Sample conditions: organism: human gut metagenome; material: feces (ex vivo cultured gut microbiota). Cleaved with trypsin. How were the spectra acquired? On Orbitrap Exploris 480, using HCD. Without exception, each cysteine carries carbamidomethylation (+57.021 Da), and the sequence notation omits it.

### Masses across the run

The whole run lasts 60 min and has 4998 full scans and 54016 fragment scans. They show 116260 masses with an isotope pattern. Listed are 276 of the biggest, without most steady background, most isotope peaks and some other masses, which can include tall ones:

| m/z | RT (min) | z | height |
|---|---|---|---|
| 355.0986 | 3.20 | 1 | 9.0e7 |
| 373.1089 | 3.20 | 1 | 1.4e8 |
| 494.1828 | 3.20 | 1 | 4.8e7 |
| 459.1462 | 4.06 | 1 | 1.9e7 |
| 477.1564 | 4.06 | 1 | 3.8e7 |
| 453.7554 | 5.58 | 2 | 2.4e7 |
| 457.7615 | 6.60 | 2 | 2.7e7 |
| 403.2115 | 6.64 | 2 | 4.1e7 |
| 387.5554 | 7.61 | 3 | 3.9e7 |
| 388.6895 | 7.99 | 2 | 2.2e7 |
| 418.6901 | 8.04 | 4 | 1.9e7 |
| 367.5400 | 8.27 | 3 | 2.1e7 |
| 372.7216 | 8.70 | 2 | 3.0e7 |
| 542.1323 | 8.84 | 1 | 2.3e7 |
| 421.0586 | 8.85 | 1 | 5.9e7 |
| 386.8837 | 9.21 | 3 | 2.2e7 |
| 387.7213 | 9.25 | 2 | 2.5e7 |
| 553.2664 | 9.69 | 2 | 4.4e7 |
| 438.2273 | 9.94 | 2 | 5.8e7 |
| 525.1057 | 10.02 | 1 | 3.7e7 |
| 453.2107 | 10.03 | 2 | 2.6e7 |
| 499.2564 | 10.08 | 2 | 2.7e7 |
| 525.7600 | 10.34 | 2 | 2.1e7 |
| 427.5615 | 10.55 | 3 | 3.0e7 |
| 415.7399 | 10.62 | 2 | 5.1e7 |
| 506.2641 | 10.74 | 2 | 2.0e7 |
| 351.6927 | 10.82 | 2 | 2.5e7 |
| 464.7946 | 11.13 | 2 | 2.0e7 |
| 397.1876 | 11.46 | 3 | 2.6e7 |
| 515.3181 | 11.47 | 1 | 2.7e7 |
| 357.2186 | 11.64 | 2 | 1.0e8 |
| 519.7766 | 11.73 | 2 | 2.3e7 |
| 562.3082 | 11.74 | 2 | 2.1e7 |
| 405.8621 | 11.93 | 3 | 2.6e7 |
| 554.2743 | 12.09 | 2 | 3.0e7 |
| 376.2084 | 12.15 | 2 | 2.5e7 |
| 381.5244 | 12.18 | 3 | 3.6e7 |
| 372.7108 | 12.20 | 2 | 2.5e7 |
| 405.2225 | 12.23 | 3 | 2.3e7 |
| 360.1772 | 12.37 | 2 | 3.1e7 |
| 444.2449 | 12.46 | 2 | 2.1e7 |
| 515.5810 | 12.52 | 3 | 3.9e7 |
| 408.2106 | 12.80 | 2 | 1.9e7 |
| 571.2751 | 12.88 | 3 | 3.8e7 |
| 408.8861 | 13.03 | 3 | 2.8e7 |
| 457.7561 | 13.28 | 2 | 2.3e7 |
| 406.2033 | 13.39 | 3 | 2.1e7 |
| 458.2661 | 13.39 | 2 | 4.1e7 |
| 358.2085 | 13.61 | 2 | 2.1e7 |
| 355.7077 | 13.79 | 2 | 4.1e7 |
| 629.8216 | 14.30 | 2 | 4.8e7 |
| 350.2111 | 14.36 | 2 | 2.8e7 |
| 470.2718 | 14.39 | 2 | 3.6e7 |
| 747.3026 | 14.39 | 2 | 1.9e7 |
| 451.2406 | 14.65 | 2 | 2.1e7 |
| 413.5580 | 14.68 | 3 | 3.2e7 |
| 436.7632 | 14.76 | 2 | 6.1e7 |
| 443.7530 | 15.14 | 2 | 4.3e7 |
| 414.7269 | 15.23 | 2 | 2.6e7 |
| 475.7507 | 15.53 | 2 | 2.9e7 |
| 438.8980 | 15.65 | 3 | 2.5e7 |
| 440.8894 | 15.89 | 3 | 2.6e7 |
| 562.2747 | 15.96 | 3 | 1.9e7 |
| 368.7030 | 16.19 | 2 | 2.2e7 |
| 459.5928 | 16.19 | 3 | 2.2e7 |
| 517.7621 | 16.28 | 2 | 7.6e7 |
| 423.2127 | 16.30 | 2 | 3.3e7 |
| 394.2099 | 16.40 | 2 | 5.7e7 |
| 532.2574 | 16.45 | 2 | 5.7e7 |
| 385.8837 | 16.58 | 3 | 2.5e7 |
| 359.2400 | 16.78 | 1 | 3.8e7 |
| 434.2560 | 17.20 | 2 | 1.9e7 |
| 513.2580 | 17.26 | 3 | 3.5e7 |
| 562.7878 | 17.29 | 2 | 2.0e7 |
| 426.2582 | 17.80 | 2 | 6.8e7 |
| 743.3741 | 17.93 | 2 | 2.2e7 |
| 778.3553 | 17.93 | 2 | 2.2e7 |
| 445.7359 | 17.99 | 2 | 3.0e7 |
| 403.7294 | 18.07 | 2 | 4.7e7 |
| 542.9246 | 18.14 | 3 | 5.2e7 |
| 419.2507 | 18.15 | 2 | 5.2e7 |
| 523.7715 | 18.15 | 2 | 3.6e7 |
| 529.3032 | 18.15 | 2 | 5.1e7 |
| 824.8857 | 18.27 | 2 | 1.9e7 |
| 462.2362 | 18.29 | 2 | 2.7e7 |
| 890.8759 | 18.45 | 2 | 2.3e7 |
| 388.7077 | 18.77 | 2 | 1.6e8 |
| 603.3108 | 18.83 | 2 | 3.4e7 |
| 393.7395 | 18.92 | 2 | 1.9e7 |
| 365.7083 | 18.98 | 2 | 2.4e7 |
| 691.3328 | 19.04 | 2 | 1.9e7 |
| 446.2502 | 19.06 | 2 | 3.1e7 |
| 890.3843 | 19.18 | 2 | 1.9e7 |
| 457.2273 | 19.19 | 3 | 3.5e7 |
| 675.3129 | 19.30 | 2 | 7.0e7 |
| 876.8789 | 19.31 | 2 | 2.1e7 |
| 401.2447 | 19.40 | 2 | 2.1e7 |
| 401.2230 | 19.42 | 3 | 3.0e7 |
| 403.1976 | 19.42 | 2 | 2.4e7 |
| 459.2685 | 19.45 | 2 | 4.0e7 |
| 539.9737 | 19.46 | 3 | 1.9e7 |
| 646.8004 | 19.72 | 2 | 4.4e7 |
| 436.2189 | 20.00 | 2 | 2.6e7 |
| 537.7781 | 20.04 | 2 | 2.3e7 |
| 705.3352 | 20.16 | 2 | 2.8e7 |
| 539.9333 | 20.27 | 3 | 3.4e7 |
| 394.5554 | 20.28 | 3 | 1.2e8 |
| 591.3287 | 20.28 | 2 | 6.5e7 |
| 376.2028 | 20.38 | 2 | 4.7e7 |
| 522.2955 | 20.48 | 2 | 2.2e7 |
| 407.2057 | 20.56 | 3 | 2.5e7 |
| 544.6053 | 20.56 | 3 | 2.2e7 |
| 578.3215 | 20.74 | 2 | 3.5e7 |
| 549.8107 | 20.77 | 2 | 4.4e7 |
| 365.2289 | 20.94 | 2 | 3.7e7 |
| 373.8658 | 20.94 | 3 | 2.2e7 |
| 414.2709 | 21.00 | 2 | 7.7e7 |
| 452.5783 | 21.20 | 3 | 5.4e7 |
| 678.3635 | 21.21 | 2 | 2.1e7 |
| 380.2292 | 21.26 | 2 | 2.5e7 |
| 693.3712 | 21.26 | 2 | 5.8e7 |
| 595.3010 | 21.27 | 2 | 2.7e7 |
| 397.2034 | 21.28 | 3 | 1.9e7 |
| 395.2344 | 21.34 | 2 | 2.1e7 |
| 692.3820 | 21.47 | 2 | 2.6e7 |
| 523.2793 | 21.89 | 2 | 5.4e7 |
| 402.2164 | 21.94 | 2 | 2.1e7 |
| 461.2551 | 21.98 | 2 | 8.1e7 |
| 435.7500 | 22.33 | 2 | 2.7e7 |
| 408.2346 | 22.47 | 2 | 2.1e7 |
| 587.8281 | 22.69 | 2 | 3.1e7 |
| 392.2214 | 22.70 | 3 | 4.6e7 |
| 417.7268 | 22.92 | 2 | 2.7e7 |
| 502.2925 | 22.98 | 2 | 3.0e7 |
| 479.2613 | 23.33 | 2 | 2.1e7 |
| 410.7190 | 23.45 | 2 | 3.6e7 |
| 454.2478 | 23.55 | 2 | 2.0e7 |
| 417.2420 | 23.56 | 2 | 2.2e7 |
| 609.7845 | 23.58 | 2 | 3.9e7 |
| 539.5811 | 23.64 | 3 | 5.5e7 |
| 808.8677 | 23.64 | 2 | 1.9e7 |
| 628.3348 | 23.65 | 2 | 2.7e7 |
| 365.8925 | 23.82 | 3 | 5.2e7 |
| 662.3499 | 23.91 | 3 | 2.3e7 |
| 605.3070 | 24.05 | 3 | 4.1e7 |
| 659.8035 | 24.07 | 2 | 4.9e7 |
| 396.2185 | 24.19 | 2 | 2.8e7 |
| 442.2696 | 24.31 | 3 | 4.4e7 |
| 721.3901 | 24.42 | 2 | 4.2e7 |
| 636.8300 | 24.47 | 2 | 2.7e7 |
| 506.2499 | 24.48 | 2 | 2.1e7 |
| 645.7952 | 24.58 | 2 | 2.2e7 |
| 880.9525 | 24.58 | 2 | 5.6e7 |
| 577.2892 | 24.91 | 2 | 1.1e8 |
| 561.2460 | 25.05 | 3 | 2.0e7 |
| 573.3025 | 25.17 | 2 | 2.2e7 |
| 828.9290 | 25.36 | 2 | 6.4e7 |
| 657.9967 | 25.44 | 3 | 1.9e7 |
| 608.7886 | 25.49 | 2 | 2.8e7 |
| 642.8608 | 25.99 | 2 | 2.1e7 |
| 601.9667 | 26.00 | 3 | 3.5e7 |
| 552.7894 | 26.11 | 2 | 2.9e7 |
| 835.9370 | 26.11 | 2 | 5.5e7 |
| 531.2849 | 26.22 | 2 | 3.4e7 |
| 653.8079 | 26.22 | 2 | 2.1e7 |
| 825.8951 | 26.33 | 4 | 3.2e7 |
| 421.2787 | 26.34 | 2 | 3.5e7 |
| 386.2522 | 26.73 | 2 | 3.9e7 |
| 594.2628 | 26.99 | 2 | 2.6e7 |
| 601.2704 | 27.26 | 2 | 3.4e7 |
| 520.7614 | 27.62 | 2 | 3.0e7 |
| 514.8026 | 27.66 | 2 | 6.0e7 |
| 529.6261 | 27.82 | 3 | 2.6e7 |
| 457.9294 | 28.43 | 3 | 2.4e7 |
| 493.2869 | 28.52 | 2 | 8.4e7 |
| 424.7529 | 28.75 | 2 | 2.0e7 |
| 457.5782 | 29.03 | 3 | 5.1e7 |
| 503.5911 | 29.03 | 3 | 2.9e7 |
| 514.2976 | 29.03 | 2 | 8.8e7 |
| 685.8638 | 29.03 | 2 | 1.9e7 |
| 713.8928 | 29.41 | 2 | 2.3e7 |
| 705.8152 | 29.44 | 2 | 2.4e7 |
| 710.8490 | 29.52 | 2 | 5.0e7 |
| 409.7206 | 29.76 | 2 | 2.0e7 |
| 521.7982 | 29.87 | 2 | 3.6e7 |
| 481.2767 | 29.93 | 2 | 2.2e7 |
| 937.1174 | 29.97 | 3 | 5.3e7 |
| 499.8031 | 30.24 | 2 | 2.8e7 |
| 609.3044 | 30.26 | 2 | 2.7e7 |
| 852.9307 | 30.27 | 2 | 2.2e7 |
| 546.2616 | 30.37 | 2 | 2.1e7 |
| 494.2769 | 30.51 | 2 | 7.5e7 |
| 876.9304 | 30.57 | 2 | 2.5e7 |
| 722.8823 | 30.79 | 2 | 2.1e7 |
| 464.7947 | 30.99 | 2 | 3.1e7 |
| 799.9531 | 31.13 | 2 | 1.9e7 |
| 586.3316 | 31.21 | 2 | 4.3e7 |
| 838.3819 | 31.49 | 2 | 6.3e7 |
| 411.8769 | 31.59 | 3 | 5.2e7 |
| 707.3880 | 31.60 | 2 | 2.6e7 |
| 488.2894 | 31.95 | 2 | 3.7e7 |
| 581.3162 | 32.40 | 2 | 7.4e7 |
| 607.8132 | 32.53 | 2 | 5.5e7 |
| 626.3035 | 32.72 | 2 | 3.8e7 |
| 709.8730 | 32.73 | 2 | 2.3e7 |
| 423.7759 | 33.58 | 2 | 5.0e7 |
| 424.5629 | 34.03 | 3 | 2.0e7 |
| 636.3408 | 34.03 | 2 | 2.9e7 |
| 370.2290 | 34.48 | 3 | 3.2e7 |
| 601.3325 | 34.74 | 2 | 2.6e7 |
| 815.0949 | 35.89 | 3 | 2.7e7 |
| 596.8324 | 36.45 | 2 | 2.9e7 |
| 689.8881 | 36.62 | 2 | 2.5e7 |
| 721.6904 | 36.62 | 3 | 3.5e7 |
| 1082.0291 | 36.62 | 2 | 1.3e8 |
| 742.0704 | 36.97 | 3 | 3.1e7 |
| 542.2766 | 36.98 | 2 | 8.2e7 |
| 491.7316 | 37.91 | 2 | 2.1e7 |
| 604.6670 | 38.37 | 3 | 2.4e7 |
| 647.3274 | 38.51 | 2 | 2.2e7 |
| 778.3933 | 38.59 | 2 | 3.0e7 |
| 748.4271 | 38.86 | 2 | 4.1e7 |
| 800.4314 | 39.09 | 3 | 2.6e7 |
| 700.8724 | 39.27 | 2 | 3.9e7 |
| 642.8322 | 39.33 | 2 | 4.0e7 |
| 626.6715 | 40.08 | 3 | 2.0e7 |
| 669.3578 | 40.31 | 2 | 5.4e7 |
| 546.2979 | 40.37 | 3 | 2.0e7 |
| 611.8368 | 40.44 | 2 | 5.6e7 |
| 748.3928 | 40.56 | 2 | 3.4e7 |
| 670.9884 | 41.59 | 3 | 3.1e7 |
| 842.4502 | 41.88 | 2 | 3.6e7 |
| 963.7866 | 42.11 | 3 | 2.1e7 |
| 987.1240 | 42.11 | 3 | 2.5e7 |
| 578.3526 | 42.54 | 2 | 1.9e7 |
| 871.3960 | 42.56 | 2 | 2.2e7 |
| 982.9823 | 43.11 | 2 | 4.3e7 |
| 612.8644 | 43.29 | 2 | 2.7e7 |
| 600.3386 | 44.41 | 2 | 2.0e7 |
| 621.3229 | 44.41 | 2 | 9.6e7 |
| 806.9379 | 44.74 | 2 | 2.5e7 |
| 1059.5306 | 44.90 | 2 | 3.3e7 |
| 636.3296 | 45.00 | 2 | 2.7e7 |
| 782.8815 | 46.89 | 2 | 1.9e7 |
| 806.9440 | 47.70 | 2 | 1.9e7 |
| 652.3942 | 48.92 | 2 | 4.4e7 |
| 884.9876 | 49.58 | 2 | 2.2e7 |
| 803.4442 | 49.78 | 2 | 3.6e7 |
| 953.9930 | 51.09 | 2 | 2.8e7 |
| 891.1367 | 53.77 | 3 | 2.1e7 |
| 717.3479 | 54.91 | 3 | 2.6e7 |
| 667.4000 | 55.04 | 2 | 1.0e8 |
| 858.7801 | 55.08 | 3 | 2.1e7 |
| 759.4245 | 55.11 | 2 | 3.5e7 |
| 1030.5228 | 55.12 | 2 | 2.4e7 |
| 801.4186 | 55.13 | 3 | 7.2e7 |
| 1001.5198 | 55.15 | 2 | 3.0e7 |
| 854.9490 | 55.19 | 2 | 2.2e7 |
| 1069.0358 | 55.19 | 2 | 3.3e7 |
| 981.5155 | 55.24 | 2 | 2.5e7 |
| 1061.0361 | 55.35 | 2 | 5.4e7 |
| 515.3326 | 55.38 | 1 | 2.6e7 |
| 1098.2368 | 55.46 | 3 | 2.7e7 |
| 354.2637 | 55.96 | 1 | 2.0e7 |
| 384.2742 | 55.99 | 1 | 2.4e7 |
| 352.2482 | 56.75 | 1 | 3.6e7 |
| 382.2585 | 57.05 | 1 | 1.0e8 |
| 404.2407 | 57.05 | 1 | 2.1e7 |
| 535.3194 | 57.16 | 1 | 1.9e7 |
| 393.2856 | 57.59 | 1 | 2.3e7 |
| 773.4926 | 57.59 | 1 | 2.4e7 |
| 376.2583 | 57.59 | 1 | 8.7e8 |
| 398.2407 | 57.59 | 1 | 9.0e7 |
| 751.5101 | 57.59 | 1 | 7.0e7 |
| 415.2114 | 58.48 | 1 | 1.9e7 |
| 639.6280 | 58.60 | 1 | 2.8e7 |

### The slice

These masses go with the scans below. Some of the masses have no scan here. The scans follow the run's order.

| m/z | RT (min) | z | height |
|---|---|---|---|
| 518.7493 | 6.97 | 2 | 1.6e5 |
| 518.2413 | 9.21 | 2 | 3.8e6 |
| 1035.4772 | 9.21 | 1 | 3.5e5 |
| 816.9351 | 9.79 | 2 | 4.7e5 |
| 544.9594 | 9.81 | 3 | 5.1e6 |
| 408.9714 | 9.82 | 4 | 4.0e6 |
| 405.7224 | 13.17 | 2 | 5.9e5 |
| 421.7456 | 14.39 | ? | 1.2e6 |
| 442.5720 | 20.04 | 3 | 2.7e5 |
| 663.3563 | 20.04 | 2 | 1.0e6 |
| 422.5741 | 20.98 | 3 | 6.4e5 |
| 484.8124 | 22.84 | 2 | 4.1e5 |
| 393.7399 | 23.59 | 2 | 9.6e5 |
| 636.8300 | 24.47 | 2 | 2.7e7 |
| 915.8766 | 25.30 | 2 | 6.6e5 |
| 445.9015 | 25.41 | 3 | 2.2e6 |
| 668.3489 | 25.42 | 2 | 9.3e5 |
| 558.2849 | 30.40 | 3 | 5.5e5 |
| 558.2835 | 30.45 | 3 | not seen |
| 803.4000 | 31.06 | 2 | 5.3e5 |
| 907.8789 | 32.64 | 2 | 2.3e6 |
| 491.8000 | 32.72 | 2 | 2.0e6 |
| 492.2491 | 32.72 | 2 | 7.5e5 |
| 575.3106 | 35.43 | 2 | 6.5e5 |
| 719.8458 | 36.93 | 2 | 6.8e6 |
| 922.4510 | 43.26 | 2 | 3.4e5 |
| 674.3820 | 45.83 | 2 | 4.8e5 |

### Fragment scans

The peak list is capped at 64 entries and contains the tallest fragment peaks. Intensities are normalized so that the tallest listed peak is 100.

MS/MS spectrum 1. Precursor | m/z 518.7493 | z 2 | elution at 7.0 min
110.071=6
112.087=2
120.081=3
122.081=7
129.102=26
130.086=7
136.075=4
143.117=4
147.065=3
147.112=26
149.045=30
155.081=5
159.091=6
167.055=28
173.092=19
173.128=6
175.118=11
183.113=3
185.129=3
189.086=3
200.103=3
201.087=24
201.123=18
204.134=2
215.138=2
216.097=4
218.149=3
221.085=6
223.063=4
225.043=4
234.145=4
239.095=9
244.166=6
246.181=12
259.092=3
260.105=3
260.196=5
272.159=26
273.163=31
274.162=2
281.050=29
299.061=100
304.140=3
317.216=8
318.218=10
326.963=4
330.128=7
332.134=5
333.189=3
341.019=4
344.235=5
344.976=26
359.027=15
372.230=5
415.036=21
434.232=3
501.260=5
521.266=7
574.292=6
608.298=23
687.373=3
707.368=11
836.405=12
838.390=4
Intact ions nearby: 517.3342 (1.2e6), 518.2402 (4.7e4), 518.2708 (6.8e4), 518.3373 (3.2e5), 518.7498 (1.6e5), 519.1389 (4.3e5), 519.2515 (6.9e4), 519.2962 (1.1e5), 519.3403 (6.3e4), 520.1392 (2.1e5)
Match: AEEVSSATSR (99%)
Ions assigned: 201.087 (b2), 608.298 (y6), 173.092 (a2), 836.405 (y8), 707.368 (y7), 175.118 (y1), 521.266 (y5), 330.128 (b3), 434.232 (y4), 112.087 (imm R-17)

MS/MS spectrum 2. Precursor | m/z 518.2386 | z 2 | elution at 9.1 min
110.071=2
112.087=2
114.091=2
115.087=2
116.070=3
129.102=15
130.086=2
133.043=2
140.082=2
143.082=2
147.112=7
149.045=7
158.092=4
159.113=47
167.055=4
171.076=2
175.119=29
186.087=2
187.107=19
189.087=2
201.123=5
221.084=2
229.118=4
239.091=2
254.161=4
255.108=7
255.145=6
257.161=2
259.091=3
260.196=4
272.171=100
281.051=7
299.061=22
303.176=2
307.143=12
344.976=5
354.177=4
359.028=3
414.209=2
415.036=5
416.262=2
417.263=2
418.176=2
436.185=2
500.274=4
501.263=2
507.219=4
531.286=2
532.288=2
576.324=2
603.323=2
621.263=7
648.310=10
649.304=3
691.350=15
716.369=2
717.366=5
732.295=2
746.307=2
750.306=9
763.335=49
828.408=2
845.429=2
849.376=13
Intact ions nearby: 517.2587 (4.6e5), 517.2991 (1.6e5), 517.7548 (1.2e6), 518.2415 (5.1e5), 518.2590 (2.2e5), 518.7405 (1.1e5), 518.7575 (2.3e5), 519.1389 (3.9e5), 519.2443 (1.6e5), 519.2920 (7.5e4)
Match: SVVENAECK (90%)
Ions assigned: 159.113 (a2), 187.107 (b2), 129.102 (y1-18), 849.376 (y7), 307.143 (y2), 750.306 (y6), 621.263 (y5), 147.112 (y1), 507.219 (y4), 436.185 (y3), 130.086 (y1-17), 732.295 (y6-18), 418.176 (y3-18), 133.043 (imm C(cam))

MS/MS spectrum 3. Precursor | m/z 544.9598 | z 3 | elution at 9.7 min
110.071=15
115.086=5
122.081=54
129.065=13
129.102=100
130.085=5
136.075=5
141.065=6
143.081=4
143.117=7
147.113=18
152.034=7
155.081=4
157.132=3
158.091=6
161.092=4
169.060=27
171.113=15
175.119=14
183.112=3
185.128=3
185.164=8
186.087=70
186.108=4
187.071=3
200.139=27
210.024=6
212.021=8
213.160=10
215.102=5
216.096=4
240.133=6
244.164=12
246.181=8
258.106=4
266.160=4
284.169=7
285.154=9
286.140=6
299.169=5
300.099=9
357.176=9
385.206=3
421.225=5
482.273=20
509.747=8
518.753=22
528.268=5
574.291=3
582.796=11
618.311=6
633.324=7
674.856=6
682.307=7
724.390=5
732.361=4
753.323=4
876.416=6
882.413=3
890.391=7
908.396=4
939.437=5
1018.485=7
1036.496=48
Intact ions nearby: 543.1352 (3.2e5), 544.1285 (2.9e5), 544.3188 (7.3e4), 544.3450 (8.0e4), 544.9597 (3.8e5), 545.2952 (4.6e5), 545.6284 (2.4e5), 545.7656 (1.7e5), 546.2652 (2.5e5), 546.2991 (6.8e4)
Match: GQVLAKPGTVTCHHK (99%)
Ions assigned: 129.102 (y1-18), 186.087 (b2), 1036.496 (y9), 169.060 (b2-17), 518.753 (y9^2+), 147.113 (y1), 110.071 (imm H), 582.796 (y10^2+), 285.154 (b3), 509.747 (y9-18^2+), 682.307 (y5), 1018.485 (y9-18), 284.169 (y2), 618.311 (y11^2+), 158.091 (a2), 674.856 (y12^2+), 724.390 (y13^2+), 939.437 (y8), 130.085 (y1-17), 421.225 (y3), 266.160 (y2-18), 882.413 (y7), 574.291 (y10-17^2+)

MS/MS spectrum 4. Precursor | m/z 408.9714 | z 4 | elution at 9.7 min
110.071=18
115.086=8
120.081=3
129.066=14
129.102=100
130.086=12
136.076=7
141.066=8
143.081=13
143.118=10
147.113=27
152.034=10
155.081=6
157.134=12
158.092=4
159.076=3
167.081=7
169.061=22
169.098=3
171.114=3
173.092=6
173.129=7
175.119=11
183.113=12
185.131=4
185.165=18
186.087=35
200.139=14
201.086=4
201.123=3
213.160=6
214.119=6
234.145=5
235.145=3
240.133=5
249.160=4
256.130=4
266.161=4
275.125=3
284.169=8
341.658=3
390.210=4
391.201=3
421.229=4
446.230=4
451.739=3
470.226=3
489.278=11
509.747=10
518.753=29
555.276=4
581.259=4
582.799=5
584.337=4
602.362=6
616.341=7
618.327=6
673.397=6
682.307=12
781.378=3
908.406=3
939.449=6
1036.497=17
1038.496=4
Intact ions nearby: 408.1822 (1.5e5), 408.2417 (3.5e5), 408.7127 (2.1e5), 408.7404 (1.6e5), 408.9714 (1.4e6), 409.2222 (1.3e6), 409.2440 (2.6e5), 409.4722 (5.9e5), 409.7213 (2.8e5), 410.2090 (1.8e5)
The same neutral mass as scan 3, in a different charge state and at about the same time. The peaks in common include scan 3's y1, y2, y3, y5, y8, y9, y9^2+ and y10^2+.
Match: GQVLAKPGTVTCHHK (99%)
Ions assigned: 129.102 (y1-18), 186.087 (b2), 518.753 (y9^2+), 147.113 (y1), 169.061 (b2-17), 110.071 (imm H), 1036.497 (y9), 682.307 (y5), 130.086 (y1-17), 509.747 (y9-18^2+), 284.169 (y2), 939.449 (y8), 582.799 (y10^2+), 158.092 (a2), 266.161 (y2-18), 421.229 (y3), 581.259 (y4), 256.130 (PGT internal), 781.378 (y6), 470.226 (y8^2+), 341.658 (y5^2+)

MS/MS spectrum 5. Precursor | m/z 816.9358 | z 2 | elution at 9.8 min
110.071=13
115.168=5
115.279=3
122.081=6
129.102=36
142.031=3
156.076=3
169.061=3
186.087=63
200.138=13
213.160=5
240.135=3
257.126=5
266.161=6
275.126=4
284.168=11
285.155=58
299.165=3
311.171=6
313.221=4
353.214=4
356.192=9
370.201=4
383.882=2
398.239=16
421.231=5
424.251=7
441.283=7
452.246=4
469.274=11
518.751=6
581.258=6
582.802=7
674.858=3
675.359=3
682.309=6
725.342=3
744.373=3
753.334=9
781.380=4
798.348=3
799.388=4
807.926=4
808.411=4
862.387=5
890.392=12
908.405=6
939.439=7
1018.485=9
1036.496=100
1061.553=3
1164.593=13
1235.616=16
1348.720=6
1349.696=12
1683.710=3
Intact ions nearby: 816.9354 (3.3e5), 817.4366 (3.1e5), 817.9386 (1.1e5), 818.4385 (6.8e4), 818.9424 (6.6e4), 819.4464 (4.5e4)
Same neutral mass as scan 3, in a different charge state and at about the same time. Shared peaks include that scan's y2, y3, y5, y8, y9, y9^2+, y10^2+ and y12^2+.
Match: GQVLAKPGTVTCHHK (99%)
Ions assigned: 1036.496 (y9), 186.087 (b2), 285.155 (b3), 129.102 (y1-18), 1235.616 (y11), 398.239 (b4), 1164.593 (y10), 200.138 (AK internal), 110.071 (imm H), 1349.696 (b13), 284.168 (y2), 469.274 (b5), 1018.485 (y9-18), 441.283 (a5), 939.439 (y8), 582.802 (y10^2+), 266.161 (y2-18), 1348.720 (y12), 682.309 (y5), 518.751 (y9^2+), 581.258 (y4), 421.231 (y3), 213.160 (VL internal), 781.380 (y6), 313.221 (LAK internal), 275.126 (HH internal), 452.246 (b5-17), 808.411 (parent-17^2+), 807.926 (parent-18^2+), 169.061 (b2-17), 675.359 (b13^2+), 674.858 (y12^2+)

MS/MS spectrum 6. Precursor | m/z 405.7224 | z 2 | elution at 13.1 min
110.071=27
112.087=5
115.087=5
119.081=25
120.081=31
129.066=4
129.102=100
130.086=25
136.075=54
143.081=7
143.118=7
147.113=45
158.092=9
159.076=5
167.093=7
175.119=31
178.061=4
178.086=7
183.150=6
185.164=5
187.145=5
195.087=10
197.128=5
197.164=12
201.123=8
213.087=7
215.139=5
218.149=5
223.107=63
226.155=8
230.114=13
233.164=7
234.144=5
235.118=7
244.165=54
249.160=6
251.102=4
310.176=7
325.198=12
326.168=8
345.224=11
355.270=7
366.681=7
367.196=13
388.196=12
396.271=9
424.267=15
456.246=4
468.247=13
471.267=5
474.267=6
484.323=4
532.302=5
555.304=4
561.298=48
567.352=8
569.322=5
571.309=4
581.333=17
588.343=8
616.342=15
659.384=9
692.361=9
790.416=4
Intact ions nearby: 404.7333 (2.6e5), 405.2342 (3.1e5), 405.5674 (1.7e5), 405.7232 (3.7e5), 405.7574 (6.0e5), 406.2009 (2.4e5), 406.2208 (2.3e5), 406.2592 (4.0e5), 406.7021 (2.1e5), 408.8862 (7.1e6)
Match: TQLTGYK (90%)
Ions assigned: 129.102 (y1-18), 136.075 (imm Y), 147.113 (y1), 130.086 (y1-17), 581.333 (y5), 230.114 (b2), 468.247 (y4), 367.196 (y3), 692.361 (y6-17), 326.168 (b3-17), 310.176 (y2), 213.087 (b2-17)

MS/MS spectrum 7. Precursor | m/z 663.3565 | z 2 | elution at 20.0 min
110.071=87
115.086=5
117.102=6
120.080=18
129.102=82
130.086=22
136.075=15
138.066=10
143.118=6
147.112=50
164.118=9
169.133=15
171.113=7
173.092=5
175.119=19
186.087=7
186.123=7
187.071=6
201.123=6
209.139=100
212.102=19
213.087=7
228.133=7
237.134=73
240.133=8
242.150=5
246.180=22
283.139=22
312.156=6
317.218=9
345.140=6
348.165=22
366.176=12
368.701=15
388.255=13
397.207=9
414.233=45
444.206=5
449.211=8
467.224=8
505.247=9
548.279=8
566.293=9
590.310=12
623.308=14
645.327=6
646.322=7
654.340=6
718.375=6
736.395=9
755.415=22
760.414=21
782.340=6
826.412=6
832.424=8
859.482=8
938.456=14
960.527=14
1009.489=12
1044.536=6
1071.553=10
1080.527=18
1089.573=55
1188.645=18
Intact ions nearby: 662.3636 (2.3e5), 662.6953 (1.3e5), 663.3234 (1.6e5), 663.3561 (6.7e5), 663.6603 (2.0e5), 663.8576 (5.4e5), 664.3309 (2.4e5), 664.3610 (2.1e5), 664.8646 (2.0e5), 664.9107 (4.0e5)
Match: HVETVGISDAAVK (99%)
Ions assigned: 209.139 (a2), 110.071 (imm H), 129.102 (y1-18), 237.134 (b2), 1089.573 (y11), 147.112 (y1), 130.086 (y1-17), 246.180 (y2), 348.165 (b3-18), 760.414 (y8), 1188.645 (y12), 1080.527 (b11), 368.701 (b7^2+), 960.527 (y10), 938.456 (b9), 623.308 (b6), 388.255 (y4), 1009.489 (b10), 590.310 (y6), 366.176 (b3), 1071.553 (y11-18), 736.395 (b7), 566.293 (b5), 505.247 (b10^2+), 317.218 (y3), 467.224 (b4), 449.211 (b4-18), 548.279 (b5-18), 859.482 (y9), 171.113 (GI internal), 187.071 (DA internal), 654.340 (parent-18^2+), 201.123 (TV internal), 345.140 (SDAA internal), 312.156 (b6^2+), 718.375 (b7-18), 143.118 (GI-28 internal), 242.150 (AAV internal)

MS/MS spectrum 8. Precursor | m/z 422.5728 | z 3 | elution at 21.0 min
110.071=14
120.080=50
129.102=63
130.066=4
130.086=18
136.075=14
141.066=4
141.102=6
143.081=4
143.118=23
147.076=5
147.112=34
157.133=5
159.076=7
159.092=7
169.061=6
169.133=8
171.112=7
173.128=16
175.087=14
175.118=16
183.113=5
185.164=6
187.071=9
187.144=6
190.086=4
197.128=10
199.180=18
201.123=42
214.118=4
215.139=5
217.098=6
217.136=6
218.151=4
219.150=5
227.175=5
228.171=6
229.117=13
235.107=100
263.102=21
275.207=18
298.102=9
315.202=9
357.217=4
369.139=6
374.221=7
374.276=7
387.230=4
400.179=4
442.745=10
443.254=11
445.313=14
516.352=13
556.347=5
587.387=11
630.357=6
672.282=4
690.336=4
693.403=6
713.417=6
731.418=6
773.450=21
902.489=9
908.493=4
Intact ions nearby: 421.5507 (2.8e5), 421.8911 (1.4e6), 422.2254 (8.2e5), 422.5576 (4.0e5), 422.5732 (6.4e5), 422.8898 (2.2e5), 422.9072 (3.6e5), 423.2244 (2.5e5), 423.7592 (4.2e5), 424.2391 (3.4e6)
Match: ILMSQHIGAPAK (99%)
Ions assigned: 129.102 (y1-18), 201.123 (y2-17), 147.112 (y1), 130.086 (y1-17), 199.180 (a2), 110.071 (imm H), 315.202 (y3), 693.403 (y7), 227.175 (b2), 556.347 (y6), 218.151 (y2), 908.493 (y9)

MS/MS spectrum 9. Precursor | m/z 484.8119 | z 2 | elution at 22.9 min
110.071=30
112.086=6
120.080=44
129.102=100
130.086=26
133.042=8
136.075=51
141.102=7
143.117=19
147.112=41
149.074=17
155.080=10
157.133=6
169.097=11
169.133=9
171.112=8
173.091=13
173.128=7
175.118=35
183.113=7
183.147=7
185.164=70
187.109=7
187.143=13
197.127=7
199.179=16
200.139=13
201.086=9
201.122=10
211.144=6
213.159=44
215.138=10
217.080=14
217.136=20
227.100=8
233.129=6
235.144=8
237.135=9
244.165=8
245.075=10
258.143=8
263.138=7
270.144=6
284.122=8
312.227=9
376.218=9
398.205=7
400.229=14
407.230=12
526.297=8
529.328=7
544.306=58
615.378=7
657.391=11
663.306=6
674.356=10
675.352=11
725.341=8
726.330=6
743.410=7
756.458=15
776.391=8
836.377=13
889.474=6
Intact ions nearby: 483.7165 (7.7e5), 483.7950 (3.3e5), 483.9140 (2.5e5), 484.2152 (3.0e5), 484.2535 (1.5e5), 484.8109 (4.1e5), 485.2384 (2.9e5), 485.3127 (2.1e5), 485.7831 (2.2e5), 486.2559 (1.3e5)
Match: VIVIPATQK (99%)
Ions assigned: 129.102 (y1-18), 185.164 (a2), 544.306 (y5), 213.159 (b2), 147.112 (y1), 130.086 (y1-17), 756.458 (y7), 657.391 (y6), 312.227 (b3), 376.218 (y3), 526.297 (y5-18), 258.143 (y2-17), 398.205 (PATQ internal), 270.144 (PAT internal)

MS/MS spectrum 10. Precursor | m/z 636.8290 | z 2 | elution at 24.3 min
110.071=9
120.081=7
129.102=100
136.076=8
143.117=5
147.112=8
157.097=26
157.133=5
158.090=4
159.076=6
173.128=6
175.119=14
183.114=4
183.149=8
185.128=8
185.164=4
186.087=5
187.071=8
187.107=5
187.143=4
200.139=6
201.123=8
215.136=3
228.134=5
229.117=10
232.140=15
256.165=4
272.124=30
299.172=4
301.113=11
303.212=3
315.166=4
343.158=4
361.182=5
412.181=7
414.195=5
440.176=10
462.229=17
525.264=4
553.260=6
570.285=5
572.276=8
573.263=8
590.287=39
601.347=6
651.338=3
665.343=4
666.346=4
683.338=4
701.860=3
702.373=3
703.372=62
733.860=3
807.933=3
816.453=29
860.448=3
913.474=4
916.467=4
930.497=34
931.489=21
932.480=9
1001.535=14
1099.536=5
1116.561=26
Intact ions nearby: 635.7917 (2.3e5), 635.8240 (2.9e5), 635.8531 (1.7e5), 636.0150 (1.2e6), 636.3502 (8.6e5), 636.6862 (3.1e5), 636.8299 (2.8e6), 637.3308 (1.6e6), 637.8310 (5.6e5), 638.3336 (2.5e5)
Match: GVDANLIQTEGR (99%)
Ions assigned: 129.102 (a2), 703.372 (y6), 590.287 (y5), 930.497 (y8), 272.124 (b3), 816.453 (y7), 157.097 (b2), 1116.561 (y10), 462.229 (y4), 232.140 (y2), 1001.535 (y9), 175.119 (y1), 301.113 (DAN internal), 440.176 (b5-17), 573.263 (y5-17), 187.071 (DA internal), 572.276 (y5-18), 159.076 (DA-28 internal), 200.139 (NL-28 internal), 553.260 (b6-17), 1099.536 (y10-17), 361.182 (y3), 228.134 (NL internal), 186.087 (AN internal), 414.195 (DANL internal), 570.285 (b6), 315.166 (a4), 343.158 (b4), 666.346 (b7-17), 913.474 (y8-17), 158.090 (y1-17), 299.172 (ANL internal)

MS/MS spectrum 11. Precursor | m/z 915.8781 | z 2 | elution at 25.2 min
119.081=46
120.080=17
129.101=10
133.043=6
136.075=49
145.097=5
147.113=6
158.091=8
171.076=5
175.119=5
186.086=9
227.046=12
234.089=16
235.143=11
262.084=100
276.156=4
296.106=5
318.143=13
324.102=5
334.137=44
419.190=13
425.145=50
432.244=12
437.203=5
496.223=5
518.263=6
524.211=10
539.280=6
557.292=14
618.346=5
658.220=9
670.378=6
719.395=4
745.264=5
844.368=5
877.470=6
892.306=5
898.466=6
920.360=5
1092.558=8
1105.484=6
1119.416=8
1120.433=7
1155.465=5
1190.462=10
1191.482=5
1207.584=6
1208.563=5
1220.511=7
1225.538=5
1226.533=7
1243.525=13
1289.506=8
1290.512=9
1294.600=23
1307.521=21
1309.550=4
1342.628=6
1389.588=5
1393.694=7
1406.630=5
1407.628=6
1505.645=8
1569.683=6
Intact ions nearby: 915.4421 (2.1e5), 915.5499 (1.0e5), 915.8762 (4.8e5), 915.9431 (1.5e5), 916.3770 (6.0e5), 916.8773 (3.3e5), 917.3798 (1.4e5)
Match: TCYVSDCTGHSM(ox)LNAV (55%)
Ions assigned: 262.084 (b2), 425.145 (b3), 136.075 (imm Y), 1307.521 (y12), 234.089 (a2), 524.211 (b4), 1290.512 (y12-17), 1289.506 (y12-18), 1220.511 (y11), 1105.484 (y10), 1569.683 (y14), 133.043 (imm C(cam)), 1407.628 (y13 isotope), 1406.630 (y13), 1389.588 (y13-17), 496.223 (a4)

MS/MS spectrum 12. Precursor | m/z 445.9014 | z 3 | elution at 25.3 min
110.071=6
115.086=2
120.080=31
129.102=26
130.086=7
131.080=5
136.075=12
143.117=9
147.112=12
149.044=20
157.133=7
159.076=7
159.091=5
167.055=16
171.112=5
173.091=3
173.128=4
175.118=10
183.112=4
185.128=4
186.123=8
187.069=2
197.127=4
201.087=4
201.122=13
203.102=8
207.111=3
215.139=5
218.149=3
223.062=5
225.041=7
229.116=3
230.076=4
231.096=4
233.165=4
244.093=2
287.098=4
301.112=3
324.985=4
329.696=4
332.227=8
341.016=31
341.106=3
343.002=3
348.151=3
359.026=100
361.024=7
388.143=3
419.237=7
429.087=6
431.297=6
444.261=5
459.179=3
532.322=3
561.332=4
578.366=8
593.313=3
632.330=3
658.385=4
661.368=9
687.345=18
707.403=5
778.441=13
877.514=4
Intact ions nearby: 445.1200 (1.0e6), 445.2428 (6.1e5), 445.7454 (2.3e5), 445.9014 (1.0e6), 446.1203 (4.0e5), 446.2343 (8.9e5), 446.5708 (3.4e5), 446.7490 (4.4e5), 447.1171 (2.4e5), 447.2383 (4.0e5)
Match: TGNDAVAEFVGKK (99%)
Ions assigned: 120.080 (imm F), 129.102 (y1-18), 778.441 (y7), 147.112 (y1), 332.227 (y3), 578.366 (y5), 159.076 (b2), 130.086 (y1-17), 431.297 (y4), 707.403 (y6), 131.080 (a2), 561.332 (y5-17), 287.098 (GND internal), 877.514 (y8), 388.143 (b4), 459.179 (b5), 301.112 (NDA internal), 348.151 (AEF internal)

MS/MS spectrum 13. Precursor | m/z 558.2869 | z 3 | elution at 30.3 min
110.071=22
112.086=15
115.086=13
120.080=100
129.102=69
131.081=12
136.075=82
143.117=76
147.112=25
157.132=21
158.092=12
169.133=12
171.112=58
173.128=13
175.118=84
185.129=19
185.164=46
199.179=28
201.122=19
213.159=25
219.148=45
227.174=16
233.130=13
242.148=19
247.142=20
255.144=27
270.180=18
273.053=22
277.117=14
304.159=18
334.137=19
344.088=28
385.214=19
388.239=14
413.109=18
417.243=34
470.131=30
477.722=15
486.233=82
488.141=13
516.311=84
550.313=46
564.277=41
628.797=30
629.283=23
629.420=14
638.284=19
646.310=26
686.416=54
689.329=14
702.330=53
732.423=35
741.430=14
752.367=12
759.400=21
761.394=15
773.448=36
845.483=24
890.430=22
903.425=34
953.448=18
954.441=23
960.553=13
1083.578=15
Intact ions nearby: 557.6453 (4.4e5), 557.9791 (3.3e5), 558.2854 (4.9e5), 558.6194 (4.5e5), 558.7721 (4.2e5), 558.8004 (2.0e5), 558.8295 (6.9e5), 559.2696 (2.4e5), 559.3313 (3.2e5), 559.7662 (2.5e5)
Match: GLVFEGVPGEANDGRR (90%)
Ions assigned: 120.080 (imm F), 175.118 (y1), 486.233 (y9^2+), 143.117 (a2), 171.112 (b2), 702.330 (y13^2+), 564.277 (y11^2+), 417.243 (b4), 628.797 (y12^2+), 954.441 (y9-17), 334.137 (FEG internal), 270.180 (b3), 953.448 (y9-18), 477.722 (y9-17^2+), 112.086 (imm R-17), 388.239 (y3), 158.092 (y1-17)

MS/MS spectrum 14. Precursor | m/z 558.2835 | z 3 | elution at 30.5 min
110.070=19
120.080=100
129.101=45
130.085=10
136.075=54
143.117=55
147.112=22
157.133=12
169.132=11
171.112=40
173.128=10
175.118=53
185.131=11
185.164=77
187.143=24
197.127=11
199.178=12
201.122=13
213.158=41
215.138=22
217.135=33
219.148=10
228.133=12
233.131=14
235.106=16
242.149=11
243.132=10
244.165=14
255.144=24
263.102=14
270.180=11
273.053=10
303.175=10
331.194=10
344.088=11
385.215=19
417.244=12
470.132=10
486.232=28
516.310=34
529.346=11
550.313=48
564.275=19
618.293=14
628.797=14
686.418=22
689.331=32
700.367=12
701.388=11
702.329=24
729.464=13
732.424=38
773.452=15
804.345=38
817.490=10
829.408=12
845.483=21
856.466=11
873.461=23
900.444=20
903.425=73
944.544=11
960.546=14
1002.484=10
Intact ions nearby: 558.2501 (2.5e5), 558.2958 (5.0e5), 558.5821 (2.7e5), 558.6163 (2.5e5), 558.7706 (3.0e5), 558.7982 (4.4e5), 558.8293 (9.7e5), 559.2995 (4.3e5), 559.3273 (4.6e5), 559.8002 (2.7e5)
The same precursor as scan 13 and at about the same time. The peaks in common include scan 13's b2, b3, b4, y1, y9^2+, y11^2+, y12^2+ and y13^2+.
Match: GLVFEGVPGEANDGRR (90%)
Ions assigned: 120.080 (imm F), 143.117 (a2), 175.118 (y1), 171.112 (b2), 486.232 (y9^2+), 702.329 (y13^2+), 564.275 (y11^2+), 628.797 (y12^2+), 417.244 (b4), 270.180 (b3), 243.132 (y4-18^2+)

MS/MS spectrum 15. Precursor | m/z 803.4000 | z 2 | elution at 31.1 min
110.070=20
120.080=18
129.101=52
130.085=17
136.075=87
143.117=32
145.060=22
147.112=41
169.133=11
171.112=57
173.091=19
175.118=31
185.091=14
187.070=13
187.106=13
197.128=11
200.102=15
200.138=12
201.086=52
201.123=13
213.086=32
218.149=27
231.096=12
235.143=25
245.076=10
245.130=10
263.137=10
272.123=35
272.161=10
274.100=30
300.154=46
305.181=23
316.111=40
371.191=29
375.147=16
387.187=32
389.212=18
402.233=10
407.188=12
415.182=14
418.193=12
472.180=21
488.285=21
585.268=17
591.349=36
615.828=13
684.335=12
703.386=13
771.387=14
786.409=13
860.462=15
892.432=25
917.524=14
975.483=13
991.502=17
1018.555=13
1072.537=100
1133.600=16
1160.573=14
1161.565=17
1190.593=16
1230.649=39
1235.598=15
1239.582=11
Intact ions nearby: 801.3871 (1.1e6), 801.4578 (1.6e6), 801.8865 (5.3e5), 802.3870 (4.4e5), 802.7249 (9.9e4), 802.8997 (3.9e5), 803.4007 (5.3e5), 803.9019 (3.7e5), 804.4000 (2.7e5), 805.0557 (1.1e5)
Match: VAEAYPDMQIVGNAK (99%)
Ions assigned: 1072.537 (y10), 136.075 (imm Y), 171.112 (b2), 129.101 (y1-18), 300.154 (b3), 147.112 (y1), 272.123 (AEA internal), 143.117 (a2), 371.191 (b4), 218.149 (y2), 472.180 (PDMQ internal), 488.285 (y5), 389.212 (y4), 585.268 (PDMQI internal), 130.085 (y1-17), 1235.598 (y11), 860.462 (y8), 201.123 (y2-17), 975.483 (y9), 200.138 (y2-18), 684.335 (PDMQIV internal), 272.161 (a3)

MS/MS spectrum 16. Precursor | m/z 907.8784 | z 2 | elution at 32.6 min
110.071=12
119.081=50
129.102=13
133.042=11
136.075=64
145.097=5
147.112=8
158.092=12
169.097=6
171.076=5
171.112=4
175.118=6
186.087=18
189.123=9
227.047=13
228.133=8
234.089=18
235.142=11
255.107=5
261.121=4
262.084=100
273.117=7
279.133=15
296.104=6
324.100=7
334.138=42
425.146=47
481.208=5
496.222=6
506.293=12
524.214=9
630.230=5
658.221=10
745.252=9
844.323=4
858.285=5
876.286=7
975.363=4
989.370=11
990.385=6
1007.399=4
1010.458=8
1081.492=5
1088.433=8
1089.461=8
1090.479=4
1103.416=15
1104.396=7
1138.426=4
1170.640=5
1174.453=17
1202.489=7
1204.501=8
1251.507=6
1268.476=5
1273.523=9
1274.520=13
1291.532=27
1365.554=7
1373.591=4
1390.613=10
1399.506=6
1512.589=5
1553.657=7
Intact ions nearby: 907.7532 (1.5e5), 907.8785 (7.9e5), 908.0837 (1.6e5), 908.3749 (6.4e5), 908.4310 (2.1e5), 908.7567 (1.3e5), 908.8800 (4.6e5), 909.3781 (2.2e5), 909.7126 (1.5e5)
Match: TCYVSDCTGHSMLNAV (99%)
Ions assigned: 262.084 (b2), 136.075 (imm Y), 425.146 (b3), 1291.532 (y12), 234.089 (a2), 186.087 (NA internal), 1274.520 (y12-17), 110.071 (imm H), 158.092 (NA-28 internal), 133.042 (imm C(cam)), 1390.613 (y13), 1273.523 (y12-18), 524.214 (b4), 189.123 (y2), 1089.461 (y10), 228.133 (LN internal), 1204.501 (y11), 324.100 (CY internal), 1553.657 (y14), 296.104 (CY-28 internal), 1399.506 (b12), 496.222 (a4), 1268.476 (b11), 1512.589 (b13), 171.112 (y2-18), 1373.591 (y13-17)

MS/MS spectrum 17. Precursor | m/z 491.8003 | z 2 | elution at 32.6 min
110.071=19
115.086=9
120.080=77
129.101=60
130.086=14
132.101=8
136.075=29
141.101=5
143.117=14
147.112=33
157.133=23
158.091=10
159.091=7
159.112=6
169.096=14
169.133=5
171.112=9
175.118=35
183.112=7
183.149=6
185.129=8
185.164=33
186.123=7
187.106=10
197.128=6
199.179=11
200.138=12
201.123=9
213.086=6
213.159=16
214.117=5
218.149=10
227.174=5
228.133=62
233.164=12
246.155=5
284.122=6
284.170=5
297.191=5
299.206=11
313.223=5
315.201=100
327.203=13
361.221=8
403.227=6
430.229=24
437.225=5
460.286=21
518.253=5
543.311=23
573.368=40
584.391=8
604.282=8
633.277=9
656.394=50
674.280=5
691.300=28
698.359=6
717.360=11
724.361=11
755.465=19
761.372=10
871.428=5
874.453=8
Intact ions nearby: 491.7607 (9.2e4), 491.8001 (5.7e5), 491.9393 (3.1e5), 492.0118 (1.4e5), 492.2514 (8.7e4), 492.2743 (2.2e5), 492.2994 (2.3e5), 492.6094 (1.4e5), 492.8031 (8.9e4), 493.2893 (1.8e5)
Match: GGLVLIDPAK (99%)
Ions assigned: 315.201 (y3), 228.133 (b3), 129.101 (y1-18), 656.394 (y6), 147.112 (y1), 430.229 (y4), 543.311 (y5), 755.465 (y7), 130.086 (y1-17), 327.203 (b4), 200.138 (a3), 299.206 (a4), 218.149 (y2), 201.123 (y2-17), 284.122 (DPA internal), 297.191 (y3-18)

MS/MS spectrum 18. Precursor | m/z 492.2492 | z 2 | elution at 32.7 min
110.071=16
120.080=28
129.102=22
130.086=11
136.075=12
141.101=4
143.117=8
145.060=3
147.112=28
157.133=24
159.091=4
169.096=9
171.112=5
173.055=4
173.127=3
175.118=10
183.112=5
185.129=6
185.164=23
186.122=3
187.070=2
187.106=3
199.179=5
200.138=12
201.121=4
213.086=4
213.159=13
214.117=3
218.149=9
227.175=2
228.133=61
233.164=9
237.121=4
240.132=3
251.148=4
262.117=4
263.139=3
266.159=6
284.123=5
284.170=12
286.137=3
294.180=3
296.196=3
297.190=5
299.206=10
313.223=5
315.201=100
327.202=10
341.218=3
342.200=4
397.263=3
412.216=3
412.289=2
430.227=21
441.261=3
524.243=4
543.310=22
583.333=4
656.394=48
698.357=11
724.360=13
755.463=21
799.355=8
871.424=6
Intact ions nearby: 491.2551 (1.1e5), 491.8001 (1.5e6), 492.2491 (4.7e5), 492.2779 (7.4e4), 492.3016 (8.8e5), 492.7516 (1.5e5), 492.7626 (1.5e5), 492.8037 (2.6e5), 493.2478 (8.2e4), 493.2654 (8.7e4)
Match: DGLDWLHK (90%)
Ions assigned: 147.112 (y1), 129.102 (y1-18), 110.071 (imm H), 284.170 (y2), 698.357 (y5), 130.086 (y1-17), 266.159 (y2-18), 173.055 (b2), 583.333 (y4), 159.091 (imm W), 145.060 (a2), 286.137 (b3)

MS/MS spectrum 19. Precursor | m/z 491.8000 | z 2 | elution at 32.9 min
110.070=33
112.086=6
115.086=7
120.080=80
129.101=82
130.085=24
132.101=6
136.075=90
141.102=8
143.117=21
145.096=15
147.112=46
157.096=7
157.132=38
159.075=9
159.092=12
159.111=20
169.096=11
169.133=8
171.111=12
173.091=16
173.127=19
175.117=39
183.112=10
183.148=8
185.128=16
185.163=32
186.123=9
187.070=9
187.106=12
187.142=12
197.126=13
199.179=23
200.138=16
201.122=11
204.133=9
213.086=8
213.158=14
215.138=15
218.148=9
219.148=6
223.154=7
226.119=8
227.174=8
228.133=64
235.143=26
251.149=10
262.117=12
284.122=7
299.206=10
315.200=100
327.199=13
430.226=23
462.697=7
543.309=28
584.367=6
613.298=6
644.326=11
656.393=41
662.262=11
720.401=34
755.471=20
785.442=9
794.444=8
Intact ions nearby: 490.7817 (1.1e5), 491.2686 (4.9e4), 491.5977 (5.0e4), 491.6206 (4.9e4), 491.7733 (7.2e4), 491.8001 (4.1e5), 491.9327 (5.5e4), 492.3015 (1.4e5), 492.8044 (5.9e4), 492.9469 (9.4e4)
Same precursor as scan 17 and at about the same time. Shared peaks include scan 17's b3, b4, y1, y2, y3, y4, y5 and y6.
Match: GGLVLIDPAK (99%)
Ions assigned: 315.200 (y3), 129.101 (y1-18), 228.133 (b3), 147.112 (y1), 656.393 (y6), 543.309 (y5), 130.085 (y1-17), 430.226 (y4), 200.138 (a3), 327.199 (b4), 201.122 (y2-17), 299.206 (a4), 218.148 (y2), 284.122 (DPA internal)

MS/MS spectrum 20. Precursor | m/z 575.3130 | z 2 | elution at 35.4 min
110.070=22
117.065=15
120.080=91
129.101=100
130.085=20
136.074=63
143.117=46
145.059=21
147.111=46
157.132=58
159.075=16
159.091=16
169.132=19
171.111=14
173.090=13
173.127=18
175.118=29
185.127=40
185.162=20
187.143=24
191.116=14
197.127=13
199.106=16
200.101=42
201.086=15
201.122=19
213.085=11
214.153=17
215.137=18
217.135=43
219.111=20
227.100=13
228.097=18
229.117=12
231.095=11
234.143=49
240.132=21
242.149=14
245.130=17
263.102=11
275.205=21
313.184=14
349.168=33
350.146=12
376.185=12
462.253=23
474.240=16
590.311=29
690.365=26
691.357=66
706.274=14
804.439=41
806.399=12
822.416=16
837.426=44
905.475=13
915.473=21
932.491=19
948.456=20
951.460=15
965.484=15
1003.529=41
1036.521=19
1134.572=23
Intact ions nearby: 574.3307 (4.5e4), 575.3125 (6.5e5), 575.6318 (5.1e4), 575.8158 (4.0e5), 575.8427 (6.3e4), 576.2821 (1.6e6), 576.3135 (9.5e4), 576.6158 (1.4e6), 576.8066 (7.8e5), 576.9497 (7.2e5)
Match: LAQFDLIDSK (99%)
Ions assigned: 129.101 (y1-18), 120.080 (imm F), 157.132 (a2), 234.143 (y2), 147.111 (y1), 837.426 (y7), 185.127 (b2), 349.168 (y3), 690.365 (y6), 462.253 (y4), 130.085 (y1-17), 948.456 (y8-17), 1036.521 (y9), 474.240 (y8-18^2+), 965.484 (y8), 313.184 (b3), 376.185 (FDL internal)
Apparently also in the isolation window: SGTEAFMAQLTGEEKK/3 at m/z 576.28, with 145.059 (b2), 275.205 (y2), 590.311 (y5), 691.357 (y6), 804.439 (y7), 932.491 (y8), 1003.529 (y9), 1134.572 (y10)

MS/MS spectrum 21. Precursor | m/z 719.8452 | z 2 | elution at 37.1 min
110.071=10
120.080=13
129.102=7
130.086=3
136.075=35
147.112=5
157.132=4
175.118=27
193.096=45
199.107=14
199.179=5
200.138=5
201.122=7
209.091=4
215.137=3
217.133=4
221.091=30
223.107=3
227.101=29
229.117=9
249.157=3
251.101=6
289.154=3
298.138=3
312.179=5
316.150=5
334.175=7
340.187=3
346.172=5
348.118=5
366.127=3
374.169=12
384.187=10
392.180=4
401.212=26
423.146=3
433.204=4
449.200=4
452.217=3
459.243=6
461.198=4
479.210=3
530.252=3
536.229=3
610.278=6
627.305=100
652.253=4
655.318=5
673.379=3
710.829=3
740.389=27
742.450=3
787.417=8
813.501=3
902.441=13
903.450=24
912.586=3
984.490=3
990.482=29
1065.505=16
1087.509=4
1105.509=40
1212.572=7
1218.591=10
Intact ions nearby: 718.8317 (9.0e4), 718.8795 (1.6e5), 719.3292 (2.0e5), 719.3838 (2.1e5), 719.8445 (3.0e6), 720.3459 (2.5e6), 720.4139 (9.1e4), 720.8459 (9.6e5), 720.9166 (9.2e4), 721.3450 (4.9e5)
Match: GYLDSYIPEPER (99%)
Ions assigned: 627.305 (y5), 193.096 (a2), 1105.509 (y9), 136.075 (imm Y), 221.091 (b2), 227.101 (PE internal), 990.482 (y8), 740.389 (y6), 175.118 (y1), 401.212 (y3), 903.450 (y7), 199.107 (PE-28 internal), 1218.591 (y10), 384.187 (y3-17), 229.117 (LD internal), 201.122 (LD-28 internal), 334.175 (b3), 251.101 (SY internal), 610.278 (y5-17), 316.150 (LDS internal), 348.118 (DSY-18 internal), 209.091 (PE-18 internal), 392.180 (YLD internal), 449.200 (b4), 530.252 (y4), 710.829 (parent-18^2+), 223.107 (SY-28 internal), 536.229 (b5), 298.138 (LDS-18 internal), 366.127 (DSY internal), 340.187 (IPE internal), 479.210 (YLDS internal)

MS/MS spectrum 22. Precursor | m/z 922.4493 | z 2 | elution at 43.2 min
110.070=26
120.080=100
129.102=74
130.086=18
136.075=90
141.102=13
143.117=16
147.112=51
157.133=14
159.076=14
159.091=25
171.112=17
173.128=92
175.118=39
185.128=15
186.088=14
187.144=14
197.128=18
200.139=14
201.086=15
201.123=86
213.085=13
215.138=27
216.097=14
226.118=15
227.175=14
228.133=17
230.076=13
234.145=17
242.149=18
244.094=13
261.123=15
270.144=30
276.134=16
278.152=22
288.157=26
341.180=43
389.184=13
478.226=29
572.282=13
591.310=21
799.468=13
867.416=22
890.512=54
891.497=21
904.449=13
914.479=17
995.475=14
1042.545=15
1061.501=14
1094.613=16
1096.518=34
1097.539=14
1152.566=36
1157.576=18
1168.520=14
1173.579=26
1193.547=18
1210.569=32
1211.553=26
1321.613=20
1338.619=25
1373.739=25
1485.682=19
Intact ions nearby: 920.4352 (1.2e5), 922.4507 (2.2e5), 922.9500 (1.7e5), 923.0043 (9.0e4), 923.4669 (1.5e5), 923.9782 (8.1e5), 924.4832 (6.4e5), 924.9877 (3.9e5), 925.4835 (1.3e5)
Match: SISAFQNTQFELAEMK (99%)
Ions assigned: 120.080 (imm F), 173.128 (a2), 201.123 (b2), 129.102 (y1-18), 147.112 (y1), 341.180 (b4-18), 1096.518 (y9), 1210.569 (y10), 270.144 (b3-18), 478.226 (y4), 288.157 (b3), 1338.619 (y11), 278.152 (y2), 867.416 (y7), 591.310 (y5), 1321.613 (y11-17), 1485.682 (y12), 1193.547 (y10-17), 130.086 (y1-17), 276.134 (FQ internal), 201.086 (AE internal), 261.123 (y2-17), 185.128 (LA internal), 157.133 (LA-28 internal), 216.097 (NT internal), 995.475 (y8), 159.076 (SA internal), 389.184 (y3-18)

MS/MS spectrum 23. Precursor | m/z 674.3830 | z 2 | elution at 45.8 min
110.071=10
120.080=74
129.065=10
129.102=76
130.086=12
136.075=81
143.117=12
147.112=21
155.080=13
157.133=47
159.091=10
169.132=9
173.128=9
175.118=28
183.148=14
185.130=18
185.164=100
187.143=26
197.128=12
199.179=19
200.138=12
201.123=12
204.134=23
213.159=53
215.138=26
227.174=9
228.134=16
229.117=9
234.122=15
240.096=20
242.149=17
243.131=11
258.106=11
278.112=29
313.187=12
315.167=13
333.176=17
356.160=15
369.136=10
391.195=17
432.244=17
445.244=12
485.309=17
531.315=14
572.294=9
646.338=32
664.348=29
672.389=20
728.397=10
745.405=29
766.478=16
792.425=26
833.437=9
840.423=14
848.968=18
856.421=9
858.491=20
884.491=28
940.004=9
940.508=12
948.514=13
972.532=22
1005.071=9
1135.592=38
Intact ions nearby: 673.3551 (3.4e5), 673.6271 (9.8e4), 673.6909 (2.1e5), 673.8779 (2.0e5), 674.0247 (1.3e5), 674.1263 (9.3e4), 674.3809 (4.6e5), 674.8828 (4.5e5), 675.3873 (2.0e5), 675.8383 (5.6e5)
Match: IVYNLVDVVEGK (99%)
Ions assigned: 185.164 (a2), 136.075 (imm Y), 129.102 (y1-18), 213.159 (b2), 1135.592 (y10), 646.338 (y6), 745.405 (y7), 204.134 (y2), 972.532 (y9), 147.112 (y1), 858.491 (y8), 432.244 (y4), 333.176 (y3), 391.195 (YNL internal), 531.315 (y5), 315.167 (y3-18), 130.086 (y1-17)

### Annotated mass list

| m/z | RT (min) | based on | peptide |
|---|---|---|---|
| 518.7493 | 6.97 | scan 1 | AEEVSSATSR |
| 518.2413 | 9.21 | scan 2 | SVVENAECK |
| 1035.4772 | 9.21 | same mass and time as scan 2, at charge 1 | SVVENAECK |
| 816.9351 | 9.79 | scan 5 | GQVLAKPGTVTCHHK |
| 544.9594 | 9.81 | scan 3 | GQVLAKPGTVTCHHK |
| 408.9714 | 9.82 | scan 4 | GQVLAKPGTVTCHHK |
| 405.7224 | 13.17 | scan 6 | TQLTGYK |
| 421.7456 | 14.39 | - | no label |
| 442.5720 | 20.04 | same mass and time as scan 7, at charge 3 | HVETVGISDAAVK |
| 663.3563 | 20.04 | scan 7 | HVETVGISDAAVK |
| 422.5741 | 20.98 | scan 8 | ILMSQHIGAPAK |
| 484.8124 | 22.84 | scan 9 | VIVIPATQK |
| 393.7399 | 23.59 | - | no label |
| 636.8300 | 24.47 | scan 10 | GVDANLIQTEGR |
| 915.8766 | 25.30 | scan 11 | TCYVSDCTGHSM(ox)LNAV (uncertain) |
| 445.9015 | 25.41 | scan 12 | TGNDAVAEFVGKK |
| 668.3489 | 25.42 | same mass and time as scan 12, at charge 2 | TGNDAVAEFVGKK |
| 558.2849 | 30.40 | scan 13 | GLVFEGVPGEANDGRR |
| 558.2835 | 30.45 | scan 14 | GLVFEGVPGEANDGRR |
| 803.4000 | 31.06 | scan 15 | VAEAYPDMQIVGNAK |
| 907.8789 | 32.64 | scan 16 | TCYVSDCTGHSMLNAV |
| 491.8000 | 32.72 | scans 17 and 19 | GGLVLIDPAK |
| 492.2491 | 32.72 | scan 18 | DGLDWLHK |
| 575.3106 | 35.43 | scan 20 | LAQFDLIDSK |
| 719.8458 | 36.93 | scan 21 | GYLDSYIPEPER |
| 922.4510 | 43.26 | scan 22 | SISAFQNTQFELAEMK |
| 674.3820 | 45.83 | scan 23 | IVYNLVDVVEGK |